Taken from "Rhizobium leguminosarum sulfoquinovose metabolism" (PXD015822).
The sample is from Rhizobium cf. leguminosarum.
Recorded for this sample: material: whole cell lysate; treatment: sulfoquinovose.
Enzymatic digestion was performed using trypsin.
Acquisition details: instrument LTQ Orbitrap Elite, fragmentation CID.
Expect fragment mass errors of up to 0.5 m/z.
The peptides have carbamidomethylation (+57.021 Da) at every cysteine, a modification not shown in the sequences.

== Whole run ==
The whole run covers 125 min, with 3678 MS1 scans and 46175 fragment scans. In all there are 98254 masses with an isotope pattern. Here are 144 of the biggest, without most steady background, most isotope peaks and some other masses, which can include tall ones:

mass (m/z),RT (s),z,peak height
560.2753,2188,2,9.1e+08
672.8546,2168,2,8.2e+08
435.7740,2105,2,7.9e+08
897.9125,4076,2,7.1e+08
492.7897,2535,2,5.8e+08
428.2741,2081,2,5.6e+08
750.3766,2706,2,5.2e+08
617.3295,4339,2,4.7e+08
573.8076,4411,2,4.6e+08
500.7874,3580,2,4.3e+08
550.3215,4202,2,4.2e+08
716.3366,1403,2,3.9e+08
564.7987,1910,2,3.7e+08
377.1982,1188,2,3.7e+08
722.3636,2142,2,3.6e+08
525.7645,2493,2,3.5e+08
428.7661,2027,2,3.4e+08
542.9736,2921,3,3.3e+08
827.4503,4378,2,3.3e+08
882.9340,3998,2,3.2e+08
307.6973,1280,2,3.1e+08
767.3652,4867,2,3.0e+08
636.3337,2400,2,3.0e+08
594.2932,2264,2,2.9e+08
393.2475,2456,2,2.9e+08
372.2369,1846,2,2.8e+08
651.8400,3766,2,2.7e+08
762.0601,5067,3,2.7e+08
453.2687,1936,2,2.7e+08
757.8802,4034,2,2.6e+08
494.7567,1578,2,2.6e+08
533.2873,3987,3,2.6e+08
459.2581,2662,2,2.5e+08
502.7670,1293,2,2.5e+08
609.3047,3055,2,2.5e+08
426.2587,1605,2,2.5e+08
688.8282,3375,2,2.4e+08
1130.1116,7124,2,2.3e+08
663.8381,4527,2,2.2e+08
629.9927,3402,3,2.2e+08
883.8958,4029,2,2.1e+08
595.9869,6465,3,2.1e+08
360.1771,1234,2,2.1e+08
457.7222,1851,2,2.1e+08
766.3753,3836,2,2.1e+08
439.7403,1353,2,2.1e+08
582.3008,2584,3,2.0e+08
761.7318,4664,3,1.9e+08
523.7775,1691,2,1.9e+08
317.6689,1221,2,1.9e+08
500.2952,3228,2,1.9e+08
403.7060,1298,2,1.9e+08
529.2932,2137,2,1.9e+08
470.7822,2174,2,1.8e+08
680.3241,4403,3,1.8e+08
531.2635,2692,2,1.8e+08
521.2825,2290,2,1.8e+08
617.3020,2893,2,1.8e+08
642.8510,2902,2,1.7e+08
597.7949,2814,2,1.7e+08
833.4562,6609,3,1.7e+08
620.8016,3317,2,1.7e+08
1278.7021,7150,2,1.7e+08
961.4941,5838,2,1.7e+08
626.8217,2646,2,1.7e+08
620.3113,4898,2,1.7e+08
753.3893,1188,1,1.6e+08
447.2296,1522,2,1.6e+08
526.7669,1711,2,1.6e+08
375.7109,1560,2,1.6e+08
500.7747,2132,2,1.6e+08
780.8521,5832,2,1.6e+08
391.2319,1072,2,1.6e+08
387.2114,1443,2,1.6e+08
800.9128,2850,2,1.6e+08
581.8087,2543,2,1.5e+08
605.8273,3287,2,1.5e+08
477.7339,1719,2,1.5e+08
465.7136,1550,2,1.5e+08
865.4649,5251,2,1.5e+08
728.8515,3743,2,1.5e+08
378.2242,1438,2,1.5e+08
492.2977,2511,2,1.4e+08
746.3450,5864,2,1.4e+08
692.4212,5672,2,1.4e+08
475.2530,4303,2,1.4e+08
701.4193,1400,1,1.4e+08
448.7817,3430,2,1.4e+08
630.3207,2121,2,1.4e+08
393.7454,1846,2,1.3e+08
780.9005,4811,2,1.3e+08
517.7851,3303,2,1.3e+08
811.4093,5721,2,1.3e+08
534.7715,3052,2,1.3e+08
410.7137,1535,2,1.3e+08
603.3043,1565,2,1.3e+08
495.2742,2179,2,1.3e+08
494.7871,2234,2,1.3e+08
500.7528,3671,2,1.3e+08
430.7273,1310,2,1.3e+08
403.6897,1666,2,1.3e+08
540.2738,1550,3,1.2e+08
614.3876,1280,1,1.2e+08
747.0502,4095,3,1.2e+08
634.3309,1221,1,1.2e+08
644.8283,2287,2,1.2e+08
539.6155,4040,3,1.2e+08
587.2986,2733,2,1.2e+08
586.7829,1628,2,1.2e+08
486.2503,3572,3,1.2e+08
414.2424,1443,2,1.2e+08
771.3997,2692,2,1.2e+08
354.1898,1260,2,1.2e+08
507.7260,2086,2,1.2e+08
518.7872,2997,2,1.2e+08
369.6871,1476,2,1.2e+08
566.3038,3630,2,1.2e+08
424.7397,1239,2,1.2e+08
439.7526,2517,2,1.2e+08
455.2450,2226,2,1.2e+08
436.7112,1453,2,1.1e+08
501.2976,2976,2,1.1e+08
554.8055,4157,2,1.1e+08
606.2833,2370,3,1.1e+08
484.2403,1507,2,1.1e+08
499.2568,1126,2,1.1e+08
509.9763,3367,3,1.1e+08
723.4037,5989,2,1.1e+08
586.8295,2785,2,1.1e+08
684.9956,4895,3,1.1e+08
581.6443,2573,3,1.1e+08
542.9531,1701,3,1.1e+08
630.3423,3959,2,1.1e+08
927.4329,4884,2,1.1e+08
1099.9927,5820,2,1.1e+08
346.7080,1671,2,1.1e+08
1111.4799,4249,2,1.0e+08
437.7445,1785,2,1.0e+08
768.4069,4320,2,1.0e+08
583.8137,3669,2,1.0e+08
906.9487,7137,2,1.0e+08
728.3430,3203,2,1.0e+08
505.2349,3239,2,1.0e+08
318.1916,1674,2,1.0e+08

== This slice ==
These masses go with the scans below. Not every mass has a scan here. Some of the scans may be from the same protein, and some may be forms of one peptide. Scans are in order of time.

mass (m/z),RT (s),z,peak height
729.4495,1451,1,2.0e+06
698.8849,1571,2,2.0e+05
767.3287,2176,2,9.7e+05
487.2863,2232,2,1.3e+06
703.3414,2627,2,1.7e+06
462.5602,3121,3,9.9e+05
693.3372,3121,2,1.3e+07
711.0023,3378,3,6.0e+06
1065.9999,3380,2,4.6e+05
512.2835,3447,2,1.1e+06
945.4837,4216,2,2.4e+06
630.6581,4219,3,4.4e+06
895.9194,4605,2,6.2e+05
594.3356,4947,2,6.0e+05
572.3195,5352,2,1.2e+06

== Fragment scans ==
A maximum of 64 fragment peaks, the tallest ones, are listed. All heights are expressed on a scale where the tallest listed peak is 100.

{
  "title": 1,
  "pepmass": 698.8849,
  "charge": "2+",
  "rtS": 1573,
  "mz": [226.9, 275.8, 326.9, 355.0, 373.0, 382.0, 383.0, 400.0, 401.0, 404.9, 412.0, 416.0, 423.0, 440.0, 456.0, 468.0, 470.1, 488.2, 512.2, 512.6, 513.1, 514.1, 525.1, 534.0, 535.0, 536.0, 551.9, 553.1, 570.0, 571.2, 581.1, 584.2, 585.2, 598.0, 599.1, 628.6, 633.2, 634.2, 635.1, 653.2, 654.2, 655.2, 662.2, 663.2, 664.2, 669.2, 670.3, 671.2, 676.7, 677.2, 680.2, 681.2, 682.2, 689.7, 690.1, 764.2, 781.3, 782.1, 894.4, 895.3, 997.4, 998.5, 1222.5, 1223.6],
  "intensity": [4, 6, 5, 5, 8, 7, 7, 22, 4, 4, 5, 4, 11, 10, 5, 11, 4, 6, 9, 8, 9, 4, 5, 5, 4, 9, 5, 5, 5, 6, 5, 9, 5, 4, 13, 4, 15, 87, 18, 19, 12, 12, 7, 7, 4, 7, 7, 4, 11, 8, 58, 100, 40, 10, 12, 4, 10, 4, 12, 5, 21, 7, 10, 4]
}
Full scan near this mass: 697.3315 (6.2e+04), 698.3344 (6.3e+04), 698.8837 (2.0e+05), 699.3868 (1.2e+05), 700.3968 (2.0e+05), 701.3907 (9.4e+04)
Labelled peaks: no assignments
Best candidate: no reliable match

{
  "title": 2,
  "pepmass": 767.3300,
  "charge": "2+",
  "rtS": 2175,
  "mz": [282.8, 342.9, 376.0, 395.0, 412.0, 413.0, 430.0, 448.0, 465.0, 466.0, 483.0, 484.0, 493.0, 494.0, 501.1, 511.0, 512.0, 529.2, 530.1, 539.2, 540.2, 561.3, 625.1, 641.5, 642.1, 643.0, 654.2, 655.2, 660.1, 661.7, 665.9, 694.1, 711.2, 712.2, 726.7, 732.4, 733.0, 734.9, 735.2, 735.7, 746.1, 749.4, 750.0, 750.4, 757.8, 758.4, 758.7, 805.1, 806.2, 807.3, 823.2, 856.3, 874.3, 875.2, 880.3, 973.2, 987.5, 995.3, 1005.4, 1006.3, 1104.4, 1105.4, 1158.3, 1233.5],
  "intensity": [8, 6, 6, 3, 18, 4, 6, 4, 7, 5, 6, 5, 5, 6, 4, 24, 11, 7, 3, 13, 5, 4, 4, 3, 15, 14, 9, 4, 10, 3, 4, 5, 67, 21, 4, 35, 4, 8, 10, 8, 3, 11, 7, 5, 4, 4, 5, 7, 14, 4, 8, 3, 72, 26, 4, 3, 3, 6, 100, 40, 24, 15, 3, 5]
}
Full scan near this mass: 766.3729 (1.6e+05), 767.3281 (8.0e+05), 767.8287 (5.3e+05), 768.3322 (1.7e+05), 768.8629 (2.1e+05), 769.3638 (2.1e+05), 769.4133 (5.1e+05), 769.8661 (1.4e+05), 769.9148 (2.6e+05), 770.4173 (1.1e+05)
Labelled peaks: y9 at 1005.4 | y8 at 874.3 | y7 at 711.2 | y9 13C at 1006.3 | y8 13C at 875.2 | y10 at 1104.4 | b5-H2O at 511.0 | y7 13C at 712.2 | b4-H2O at 412.0 | y10 13C at 1105.4 | b6-H2O at 642.1 | b7-NH3 at 806.2 | y5 at 539.2 | b6 at 660.1 | y6 at 654.2 | b7 at 823.2 | b7-H2O at 805.1 | b5 at 529.2 | b4 at 430.0 | y4 at 376.0 | b9 at 995.3 | y5 13C at 540.2 | y11 at 1233.5 | b8 at 880.3 | precursor-H2O++ at 758.4 | a5 at 501.1 | b7-NH3 13C at 807.3 | y6 13C at 655.2 | y8-H2O at 856.3 | b10 at 1158.3 | b5 13C at 530.1
Best candidate: EGNEVMYGDYGTAK (confidence 99%)
Protein: ATP-binding protein (A4U53_29395, A0A179BFL2, Rhizobium leguminosarum)

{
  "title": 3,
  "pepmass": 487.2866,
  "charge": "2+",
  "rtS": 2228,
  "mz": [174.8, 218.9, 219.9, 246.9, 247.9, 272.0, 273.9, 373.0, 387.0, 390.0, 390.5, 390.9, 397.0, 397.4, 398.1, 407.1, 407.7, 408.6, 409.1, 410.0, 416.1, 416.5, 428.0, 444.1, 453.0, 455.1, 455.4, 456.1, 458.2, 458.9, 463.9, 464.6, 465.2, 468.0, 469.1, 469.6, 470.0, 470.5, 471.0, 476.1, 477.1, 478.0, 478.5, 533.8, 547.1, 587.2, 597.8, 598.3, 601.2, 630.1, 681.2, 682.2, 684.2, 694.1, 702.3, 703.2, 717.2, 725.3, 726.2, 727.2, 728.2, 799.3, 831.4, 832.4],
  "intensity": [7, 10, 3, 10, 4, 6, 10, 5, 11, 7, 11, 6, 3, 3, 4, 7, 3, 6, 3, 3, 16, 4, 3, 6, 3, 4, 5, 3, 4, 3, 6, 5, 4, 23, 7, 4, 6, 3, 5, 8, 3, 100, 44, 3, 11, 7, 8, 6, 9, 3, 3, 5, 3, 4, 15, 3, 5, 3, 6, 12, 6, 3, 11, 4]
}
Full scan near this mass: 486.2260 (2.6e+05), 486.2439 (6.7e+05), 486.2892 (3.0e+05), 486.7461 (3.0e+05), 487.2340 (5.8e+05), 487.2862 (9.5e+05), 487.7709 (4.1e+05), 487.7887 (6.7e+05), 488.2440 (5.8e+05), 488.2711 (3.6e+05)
Labelled peaks: precursor-H2O++ at 478.0 | b5-H2O at 468.0 | y7++ at 416.1 | y6 at 702.3 | y7 at 831.4 | y3 at 387.0 | y2 at 273.9 | y5 at 601.2 | b5-H2O 13C at 469.1 | b6 at 587.2 | y1 at 174.8 | b3 at 272.0 | b7-H2O at 682.2 | b4 at 373.0 | y7 13C at 832.4 | y6 13C at 703.2 | b8 at 799.3 | y6-H2O at 684.2
Best candidate: AAETLTIVR (confidence 95%)
Protein: ATP-binding protein (A4U53_29395, A0A179BFL2, Rhizobium leguminosarum)

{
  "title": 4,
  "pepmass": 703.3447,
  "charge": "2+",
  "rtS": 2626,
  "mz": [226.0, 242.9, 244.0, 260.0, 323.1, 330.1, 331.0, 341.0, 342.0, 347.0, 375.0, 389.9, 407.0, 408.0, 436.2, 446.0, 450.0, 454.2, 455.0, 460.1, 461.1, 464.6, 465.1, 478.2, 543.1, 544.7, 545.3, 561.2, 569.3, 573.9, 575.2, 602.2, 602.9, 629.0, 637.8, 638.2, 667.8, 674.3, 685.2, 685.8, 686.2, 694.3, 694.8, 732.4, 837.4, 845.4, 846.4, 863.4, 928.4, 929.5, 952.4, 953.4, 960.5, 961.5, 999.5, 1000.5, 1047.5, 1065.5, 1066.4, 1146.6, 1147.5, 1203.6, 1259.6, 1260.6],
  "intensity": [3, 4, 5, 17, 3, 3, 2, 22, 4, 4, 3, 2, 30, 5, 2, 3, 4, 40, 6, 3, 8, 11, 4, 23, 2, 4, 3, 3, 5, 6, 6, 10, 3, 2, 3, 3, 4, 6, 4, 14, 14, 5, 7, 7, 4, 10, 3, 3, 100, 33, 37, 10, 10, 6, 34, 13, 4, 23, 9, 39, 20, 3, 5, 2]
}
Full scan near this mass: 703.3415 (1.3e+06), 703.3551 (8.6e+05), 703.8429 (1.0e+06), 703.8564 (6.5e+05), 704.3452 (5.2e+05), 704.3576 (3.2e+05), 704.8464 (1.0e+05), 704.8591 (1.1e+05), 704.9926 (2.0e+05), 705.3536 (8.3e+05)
Labelled peaks: y8 at 928.4 | y10 at 1146.6 | y9 at 999.5 | y8 13C at 929.5 | b3 at 407.0 | b4 at 478.2 | y10 13C at 1147.5 | b2 or y2 at 260.0 | b6-NH3 or y6-NH3 at 686.2 | y9 13C at 1000.5 | y8++ at 464.6 | b4-NH3 at 461.1 | precursor-H2O++ at 694.3 | b11 at 1259.6 | b3 13C at 408.0 | a4 at 450.0 | a9 at 1047.5 | y11++ at 637.8 | b11 13C at 1260.6
Best candidate: MQFAPQQDEALK (confidence 99%)
Protein: ATP-binding protein (A4U53_29395, A0A179BFL2, Rhizobium leguminosarum)

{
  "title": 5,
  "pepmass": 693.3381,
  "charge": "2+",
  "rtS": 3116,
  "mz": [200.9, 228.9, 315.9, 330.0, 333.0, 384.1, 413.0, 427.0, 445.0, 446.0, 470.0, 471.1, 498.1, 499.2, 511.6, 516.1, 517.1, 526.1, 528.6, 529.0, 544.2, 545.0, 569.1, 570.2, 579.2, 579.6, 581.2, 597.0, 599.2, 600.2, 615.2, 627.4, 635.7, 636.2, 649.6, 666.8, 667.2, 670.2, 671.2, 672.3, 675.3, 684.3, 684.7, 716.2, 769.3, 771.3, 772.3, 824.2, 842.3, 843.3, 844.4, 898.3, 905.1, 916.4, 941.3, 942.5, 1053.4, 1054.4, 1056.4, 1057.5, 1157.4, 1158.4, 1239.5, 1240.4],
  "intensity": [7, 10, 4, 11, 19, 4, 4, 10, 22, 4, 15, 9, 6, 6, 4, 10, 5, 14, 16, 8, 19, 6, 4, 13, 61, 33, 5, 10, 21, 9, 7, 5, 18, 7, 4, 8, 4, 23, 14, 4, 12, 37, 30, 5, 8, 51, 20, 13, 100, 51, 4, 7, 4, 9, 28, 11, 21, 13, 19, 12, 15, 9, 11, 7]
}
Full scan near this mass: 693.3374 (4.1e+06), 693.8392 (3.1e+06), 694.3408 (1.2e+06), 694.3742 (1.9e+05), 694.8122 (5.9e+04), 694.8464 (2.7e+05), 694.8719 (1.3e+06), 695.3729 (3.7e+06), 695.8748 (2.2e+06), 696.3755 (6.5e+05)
Labelled peaks: y7 at 842.3 | y10++ at 579.2 | y6 at 771.3 | y7 13C at 843.3 | precursor-H2O++ at 684.3 | y8 at 941.3 | y5 at 670.2 | b4 at 445.0 | b10 at 1053.4 | y4 at 599.2 | y6 13C at 772.3 | b5 at 544.2 | y9 at 1056.4 | y2 at 333.0 | y11++ at 635.7 | y9++ at 528.6 | y10 at 1157.4 | y3 at 470.0 | b5-H2O at 526.1 | b10 13C at 1054.4 | y10-H2O++ at 570.2 | y7-H2O at 824.2 | y9 13C at 1057.5 | y8 13C at 942.5 | b11 at 1239.5 | b3 at 330.0 | a5 at 516.1 | b2 at 228.9 | b4-H2O at 427.0 | y4 13C at 600.2 | b9 at 916.4 | y10 13C at 1158.4 | b8-H2O at 769.3 | b6 at 615.2 | b9-H2O at 898.3 | b11 13C at 1240.4 | b5 13C at 545.0 | y4-H2O at 581.2 | b7 at 716.2 | b4 13C at 446.0
Best candidate: DLTDVATAEHWK (confidence 99%)
Protein: Probable sugar-binding periplasmic protein (DLJ82_0969, A0A2Z4YEB1, Rhizobium leguminosarum)

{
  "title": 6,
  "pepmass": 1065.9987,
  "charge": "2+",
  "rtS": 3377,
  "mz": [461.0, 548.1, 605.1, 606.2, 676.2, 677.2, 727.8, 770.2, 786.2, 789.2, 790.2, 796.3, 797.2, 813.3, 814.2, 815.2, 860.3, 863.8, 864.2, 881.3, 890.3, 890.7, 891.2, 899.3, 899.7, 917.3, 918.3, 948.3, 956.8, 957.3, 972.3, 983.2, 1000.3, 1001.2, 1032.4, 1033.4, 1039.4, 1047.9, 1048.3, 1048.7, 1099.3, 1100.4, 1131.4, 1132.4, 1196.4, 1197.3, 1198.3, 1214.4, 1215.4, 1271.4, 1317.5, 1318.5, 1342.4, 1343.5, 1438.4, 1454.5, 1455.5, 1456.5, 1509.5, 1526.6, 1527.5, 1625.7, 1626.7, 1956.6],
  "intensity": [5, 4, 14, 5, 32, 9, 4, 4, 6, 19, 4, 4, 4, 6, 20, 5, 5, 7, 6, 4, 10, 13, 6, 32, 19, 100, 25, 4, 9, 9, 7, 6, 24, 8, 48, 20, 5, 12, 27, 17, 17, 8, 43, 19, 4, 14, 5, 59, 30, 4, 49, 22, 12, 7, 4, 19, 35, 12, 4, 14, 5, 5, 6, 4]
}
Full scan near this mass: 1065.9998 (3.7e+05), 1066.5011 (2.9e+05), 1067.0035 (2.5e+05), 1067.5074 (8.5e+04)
Labelled peaks: y11 at 917.3 | b11 at 1214.4 | y14 at 1317.5 | y12 at 1032.4 | y13 at 1131.4 | b14 at 1455.5 | y8 at 676.2 | y19++ at 899.3 | b11 13C at 1215.4 | y11 13C at 918.3 | b9 at 1000.3 | y14 13C at 1318.5 | b8 at 814.2 | y12 13C at 1033.4 | y15 at 1454.5 | y9 at 789.2 | y13 13C at 1132.4 | b10 at 1099.3 | y7 at 605.1 | b11-NH3 at 1197.3 | b15 at 1526.6 | b14 13C at 1456.5 | b13 at 1342.4 | y19-H2O++ at 890.3 | y20++ at 956.8 | b7 at 677.2 | b9 13C at 1001.2 | b10 13C at 1100.4 | y18++ at 863.8 | b13 13C at 1343.5 | a9 at 972.3 | y17 13C at 1626.7 | b9-NH3 at 983.2 | y17++ at 813.3 | a8 at 786.2 | b15 13C at 1527.5 | y10 at 860.3 | y17 at 1625.7 | y5 at 461.0 | b11-NH3 13C at 1198.3 | y7 13C at 606.2 | b8 13C at 815.2 | b11-H2O at 1196.4 | b15-NH3 at 1509.5 | y15++ at 727.8 | b8-NH3 at 797.2 | b14-NH3 at 1438.4 | y6 at 548.1 | y9 13C at 790.2 | b12 at 1271.4 | b8-H2O at 796.3
Best candidate: AFDATGNHWVDGAIAGSGGTAR (confidence 99%)
Protein: Probable sugar-binding periplasmic protein (DLJ82_0969, A0A2Z4YEB1, Rhizobium leguminosarum)

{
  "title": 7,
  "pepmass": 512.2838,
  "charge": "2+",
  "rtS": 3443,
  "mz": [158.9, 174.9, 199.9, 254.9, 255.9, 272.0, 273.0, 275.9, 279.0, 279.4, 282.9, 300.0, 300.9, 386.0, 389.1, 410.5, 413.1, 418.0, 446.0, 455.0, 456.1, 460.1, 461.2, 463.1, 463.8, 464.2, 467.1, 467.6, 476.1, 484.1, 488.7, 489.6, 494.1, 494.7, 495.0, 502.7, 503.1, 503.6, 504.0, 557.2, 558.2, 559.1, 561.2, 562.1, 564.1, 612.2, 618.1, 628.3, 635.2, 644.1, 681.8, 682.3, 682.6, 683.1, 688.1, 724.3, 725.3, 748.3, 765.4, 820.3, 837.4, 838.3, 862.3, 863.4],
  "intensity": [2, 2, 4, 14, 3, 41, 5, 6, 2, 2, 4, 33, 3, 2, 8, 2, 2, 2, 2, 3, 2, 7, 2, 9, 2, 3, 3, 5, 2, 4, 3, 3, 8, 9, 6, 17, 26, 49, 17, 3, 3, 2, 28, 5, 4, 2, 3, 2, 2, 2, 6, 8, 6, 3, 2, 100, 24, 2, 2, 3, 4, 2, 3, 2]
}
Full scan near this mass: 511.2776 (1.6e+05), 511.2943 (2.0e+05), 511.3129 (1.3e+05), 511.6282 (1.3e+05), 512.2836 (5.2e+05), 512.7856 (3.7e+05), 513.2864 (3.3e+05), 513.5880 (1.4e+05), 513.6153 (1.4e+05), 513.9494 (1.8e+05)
Labelled peaks: y6 at 724.3 | precursor-H2O++ at 503.6 | a2 at 272.0 | b2 at 300.0 | y5 at 561.2 | y6 13C at 725.3 | b3 at 463.1 | y3 at 389.1 | y4 at 460.1 | y5 13C at 562.1 | y7 at 837.4 | b4 at 564.1 | y4 13C at 461.2 | b6 at 748.3 | y7 13C at 838.3 | b5 at 635.2
Best candidate: WLYTAITR (confidence 99%)
Protein: ATP-binding protein (A4U53_29395, A0A179BFL2, Rhizobium leguminosarum)

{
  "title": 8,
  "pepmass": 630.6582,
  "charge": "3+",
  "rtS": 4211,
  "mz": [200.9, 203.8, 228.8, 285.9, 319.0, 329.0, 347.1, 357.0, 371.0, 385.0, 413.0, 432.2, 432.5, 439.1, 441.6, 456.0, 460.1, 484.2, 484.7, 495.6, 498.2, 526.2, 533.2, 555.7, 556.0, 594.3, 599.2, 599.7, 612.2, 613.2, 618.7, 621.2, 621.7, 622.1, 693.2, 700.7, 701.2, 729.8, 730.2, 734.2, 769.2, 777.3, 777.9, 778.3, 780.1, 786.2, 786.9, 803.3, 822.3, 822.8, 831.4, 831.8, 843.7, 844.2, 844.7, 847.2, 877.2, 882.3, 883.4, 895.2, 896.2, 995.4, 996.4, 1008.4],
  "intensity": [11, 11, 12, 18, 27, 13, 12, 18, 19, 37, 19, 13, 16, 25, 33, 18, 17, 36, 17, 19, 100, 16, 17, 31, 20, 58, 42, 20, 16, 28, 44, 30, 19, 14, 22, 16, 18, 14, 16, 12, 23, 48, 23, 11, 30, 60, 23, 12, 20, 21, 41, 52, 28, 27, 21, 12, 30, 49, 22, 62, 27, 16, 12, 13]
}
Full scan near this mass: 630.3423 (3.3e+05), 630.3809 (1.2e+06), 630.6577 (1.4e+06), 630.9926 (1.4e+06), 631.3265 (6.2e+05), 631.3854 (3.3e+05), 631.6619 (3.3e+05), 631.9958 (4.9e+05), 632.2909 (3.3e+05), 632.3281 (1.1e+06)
Labelled peaks: b9++ or b4 at 498.2 | y8 at 895.2 | b14++ at 786.2 | y15++ at 831.8 | b8 at 882.3 | b14-H2O++ at 777.3 | b11++ at 599.2 | b7++ at 385.0 | b8++ at 441.6 | b10++ at 555.7 | y7 at 780.1 | b15++ at 843.7 | y3 at 319.0 | y8 13C at 896.2 | b7 at 769.2 | y6 at 693.2 | b8 13C at 883.4 | y5 at 533.2 | b13++ at 730.2 | b9 at 995.4 | y4 at 432.2 | y9 at 1008.4 | b9 13C at 996.4 | y6++ at 347.1 | a2 at 200.9 | y2 at 203.8
Best candidate: DIIRPSSLLDSCTIDGK (confidence 99%)
Protein: Probable sugar-binding periplasmic protein (DLJ82_0969, A0A2Z4YEB1, Rhizobium leguminosarum)

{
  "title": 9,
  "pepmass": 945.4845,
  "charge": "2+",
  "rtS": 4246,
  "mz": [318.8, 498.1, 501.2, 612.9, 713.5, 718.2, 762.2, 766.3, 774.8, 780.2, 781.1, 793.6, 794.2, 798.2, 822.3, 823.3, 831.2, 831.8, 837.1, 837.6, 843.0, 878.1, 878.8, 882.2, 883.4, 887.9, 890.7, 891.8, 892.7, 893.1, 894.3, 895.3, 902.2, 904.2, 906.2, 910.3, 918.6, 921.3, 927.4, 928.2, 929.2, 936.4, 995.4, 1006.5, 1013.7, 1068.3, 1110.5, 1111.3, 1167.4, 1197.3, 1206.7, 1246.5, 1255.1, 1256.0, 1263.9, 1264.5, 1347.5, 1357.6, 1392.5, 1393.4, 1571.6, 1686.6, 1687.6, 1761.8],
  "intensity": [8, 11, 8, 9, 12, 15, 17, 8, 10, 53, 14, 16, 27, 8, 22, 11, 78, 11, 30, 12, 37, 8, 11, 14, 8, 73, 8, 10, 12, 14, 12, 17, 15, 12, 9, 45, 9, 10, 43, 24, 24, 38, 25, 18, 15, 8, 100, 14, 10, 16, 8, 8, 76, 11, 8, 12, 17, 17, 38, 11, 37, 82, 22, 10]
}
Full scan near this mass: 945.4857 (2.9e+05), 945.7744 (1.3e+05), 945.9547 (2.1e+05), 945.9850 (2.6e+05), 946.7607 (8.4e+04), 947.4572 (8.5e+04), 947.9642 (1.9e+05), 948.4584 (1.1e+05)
Same neutral mass as scan 8, at another charge. The peaks in common include that scan's b8, b9, y3, y7 and y8.
Labelled peaks: b10 at 1110.5 | b15 at 1686.6 | y15++ at 831.2 | y16++ at 887.9 | y7 at 780.2 | precursor-H2O++ at 936.4 | y13 at 1392.5 | b14 at 1571.6 | b9 at 995.4 | b15 13C at 1687.6 | b12 at 1357.6 | y8 at 895.3 | y7-H2O at 762.2 | b11 at 1197.3 | b8 at 882.2 | b10 13C at 1111.3 | y7 13C at 781.1 | b4 at 498.1 | y13 13C at 1393.4 | y14++ at 774.8 | y8-NH3 at 878.1 | b8 13C at 883.4 | y3 at 318.8
Best candidate: DIIRPSSLLDSCTIDGK (confidence 99%)
Protein: Probable sugar-binding periplasmic protein (DLJ82_0969, A0A2Z4YEB1, Rhizobium leguminosarum)

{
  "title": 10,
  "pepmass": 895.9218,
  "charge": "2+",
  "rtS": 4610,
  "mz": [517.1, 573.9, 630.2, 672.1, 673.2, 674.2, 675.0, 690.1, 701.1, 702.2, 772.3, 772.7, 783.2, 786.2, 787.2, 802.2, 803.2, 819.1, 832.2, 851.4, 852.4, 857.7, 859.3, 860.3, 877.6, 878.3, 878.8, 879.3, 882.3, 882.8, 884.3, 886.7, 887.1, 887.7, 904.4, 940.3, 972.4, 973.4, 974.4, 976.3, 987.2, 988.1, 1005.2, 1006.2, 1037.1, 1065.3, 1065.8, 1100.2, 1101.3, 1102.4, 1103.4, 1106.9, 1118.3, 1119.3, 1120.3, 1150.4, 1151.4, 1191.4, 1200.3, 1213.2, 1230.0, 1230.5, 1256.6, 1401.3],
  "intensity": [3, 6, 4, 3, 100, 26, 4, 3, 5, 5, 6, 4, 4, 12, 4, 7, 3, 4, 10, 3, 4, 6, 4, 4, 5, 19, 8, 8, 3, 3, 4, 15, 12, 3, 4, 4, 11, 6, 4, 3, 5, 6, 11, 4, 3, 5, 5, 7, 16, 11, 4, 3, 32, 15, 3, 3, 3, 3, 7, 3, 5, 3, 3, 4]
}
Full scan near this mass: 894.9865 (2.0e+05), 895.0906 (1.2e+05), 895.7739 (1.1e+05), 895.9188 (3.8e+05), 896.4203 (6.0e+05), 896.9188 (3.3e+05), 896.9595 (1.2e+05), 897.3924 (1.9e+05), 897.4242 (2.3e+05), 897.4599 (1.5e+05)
Labelled peaks: y5 at 673.2 | b10 at 1118.3 | y5 13C at 674.2 | y9 or b10-NH3 at 1101.3 | b10 13C at 1119.3 | precursor-H2O++ at 886.7 | y6 at 786.2 | y8 at 972.4 | b9 at 1005.2 | y14++ at 832.2 | b7-NH3 at 802.2 | b10-H2O at 1100.2 | y10 at 1200.3 | y8 13C at 973.4 | b9-NH3 at 988.1 | b9-H2O at 987.2 | y6 13C at 787.2 | b9 13C at 1006.2 | b7 at 819.1 | b8-NH3 at 859.3 | b6 at 690.1 | b6-H2O at 672.1 | b7-NH3 13C at 803.2
Best candidate: QAFEDVEGEIPWNTR (confidence 99%)
Protein: ATP-binding protein (A4U53_29395, A0A179BFL2, Rhizobium leguminosarum)

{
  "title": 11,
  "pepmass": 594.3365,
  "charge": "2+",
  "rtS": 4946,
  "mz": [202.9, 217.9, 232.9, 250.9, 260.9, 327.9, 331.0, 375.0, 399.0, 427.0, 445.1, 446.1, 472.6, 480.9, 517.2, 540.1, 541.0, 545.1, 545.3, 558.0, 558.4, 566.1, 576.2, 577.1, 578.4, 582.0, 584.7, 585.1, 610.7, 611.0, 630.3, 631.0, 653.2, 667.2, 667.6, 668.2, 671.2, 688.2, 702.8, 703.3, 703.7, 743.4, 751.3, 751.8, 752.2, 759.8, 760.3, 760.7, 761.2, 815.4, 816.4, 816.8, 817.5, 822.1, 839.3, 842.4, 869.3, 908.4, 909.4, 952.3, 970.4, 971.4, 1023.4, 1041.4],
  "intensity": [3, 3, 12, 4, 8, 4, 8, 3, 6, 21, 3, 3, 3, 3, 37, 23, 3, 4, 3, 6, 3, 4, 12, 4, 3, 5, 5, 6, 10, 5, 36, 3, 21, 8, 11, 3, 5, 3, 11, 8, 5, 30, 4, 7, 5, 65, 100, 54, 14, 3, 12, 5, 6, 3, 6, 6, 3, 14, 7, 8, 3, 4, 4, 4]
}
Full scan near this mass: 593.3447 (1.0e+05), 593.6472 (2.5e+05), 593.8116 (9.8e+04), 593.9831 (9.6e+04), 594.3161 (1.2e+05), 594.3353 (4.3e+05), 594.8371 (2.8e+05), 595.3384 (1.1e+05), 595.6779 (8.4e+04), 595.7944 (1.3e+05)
Labelled peaks: y4 at 517.2 | y5 at 630.3 | y6 at 743.4 | b5-H2O at 540.1 | b6-H2O at 653.2 | b4-H2O at 427.0 | y3 at 331.0 | b8-H2O at 952.3 | y7 at 842.4 | b7-H2O at 839.3 | b6 at 671.2 | y8 at 971.4 | b3-H2O at 327.9 | b9 at 1041.4 | b9-H2O at 1023.4 | b4 at 445.1 | b8 at 970.4 | b5-H2O 13C at 541.0
Best candidate: ESEVLLWIAK (confidence 99%)
Protein: Response regulator (A4U53_34690, A0A179BC46, Rhizobium leguminosarum)

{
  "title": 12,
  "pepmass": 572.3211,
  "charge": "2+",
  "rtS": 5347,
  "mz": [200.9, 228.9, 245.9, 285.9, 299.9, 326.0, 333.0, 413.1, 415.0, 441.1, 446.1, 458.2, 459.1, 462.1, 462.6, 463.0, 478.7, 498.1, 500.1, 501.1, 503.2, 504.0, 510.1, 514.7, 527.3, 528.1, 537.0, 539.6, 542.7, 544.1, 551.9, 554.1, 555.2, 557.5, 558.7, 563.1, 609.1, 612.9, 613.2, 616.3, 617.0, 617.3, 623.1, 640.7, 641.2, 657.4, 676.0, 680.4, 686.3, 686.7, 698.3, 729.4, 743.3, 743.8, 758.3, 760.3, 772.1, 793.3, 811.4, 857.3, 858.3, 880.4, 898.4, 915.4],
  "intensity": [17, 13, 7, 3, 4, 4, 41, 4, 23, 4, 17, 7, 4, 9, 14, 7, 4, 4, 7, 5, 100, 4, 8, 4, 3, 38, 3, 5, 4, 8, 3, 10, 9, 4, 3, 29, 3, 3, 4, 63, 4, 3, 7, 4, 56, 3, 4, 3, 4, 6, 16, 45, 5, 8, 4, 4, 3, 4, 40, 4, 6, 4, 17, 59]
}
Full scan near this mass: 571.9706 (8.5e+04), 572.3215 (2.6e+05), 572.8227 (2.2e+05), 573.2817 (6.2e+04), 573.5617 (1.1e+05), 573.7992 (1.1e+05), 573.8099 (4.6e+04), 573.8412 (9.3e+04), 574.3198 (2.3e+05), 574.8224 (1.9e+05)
Labelled peaks: y5 at 503.2 | y6 at 616.3 | y9 at 915.4 | b6 at 641.2 | y7 at 729.4 | y3 at 333.0 | b8 at 811.4 | b5 at 528.1 | precursor-H2O++ at 563.1 | b4 at 415.0 | a2 at 200.9 | b9 at 898.4 | y4 at 446.1 | b7 at 698.3 | b2 at 228.9 | b5-H2O at 510.1 | y9++ at 458.2 | y8 at 858.3 | a6 at 613.2 | y10++ at 514.7 | b9-H2O at 880.4 | b8-H2O at 793.3 | y5 13C at 504.0
Best candidate: DIGEILGLSAR (confidence 99%)
Protein: Response regulator (A4U53_34690, A0A179BC46, Rhizobium leguminosarum)

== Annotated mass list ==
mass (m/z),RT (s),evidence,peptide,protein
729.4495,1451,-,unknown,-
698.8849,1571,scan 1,unknown,-
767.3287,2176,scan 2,EGNEVMYGDYGTAK,ATP-binding protein (A0A179BFL2)
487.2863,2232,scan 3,AAETLTIVR,ATP-binding protein (A0A179BFL2)
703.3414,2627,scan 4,MQFAPQQDEALK,ATP-binding protein (A0A179BFL2)
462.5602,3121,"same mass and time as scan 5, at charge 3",DLTDVATAEHWK,Probable sugar-binding periplasmic protein (A0A2Z4YEB1)
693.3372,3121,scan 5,DLTDVATAEHWK,Probable sugar-binding periplasmic protein (A0A2Z4YEB1)
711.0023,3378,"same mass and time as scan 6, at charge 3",AFDATGNHWVDGAIAGSGGTAR,Probable sugar-binding periplasmic protein (A0A2Z4YEB1)
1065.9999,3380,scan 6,AFDATGNHWVDGAIAGSGGTAR,Probable sugar-binding periplasmic protein (A0A2Z4YEB1)
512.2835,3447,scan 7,WLYTAITR,ATP-binding protein (A0A179BFL2)
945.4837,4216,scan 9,DIIRPSSLLDSCTIDGK,Probable sugar-binding periplasmic protein (A0A2Z4YEB1)
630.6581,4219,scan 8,DIIRPSSLLDSCTIDGK,Probable sugar-binding periplasmic protein (A0A2Z4YEB1)
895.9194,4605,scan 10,QAFEDVEGEIPWNTR,ATP-binding protein (A0A179BFL2)
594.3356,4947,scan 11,ESEVLLWIAK,Response regulator (A0A179BC46)
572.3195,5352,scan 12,DIGEILGLSAR,Response regulator (A0A179BC46)

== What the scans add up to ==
- Scans 2, 3, 4, 7 and 10: 5 peptides of ATP-binding protein (A4U53_29395, A0A179BFL2, Rhizobium leguminosarum). These scans cover residues 1-12, 187-200, 304-318 and 359-375 of its 375 residues.
- Scans 5, 6, 8 and 9: 3 peptides of Probable sugar-binding periplasmic protein (DLJ82_0969, A0A2Z4YEB1, Rhizobium leguminosarum). These scans cover residues 47-68 and 103-131 of its 411 residues.
- Scans 11 and 12: 2 peptides of Response regulator (A4U53_34690, A0A179BC46, Rhizobium leguminosarum). These scans cover residues 249-258 and 264-274 of its 306 residues.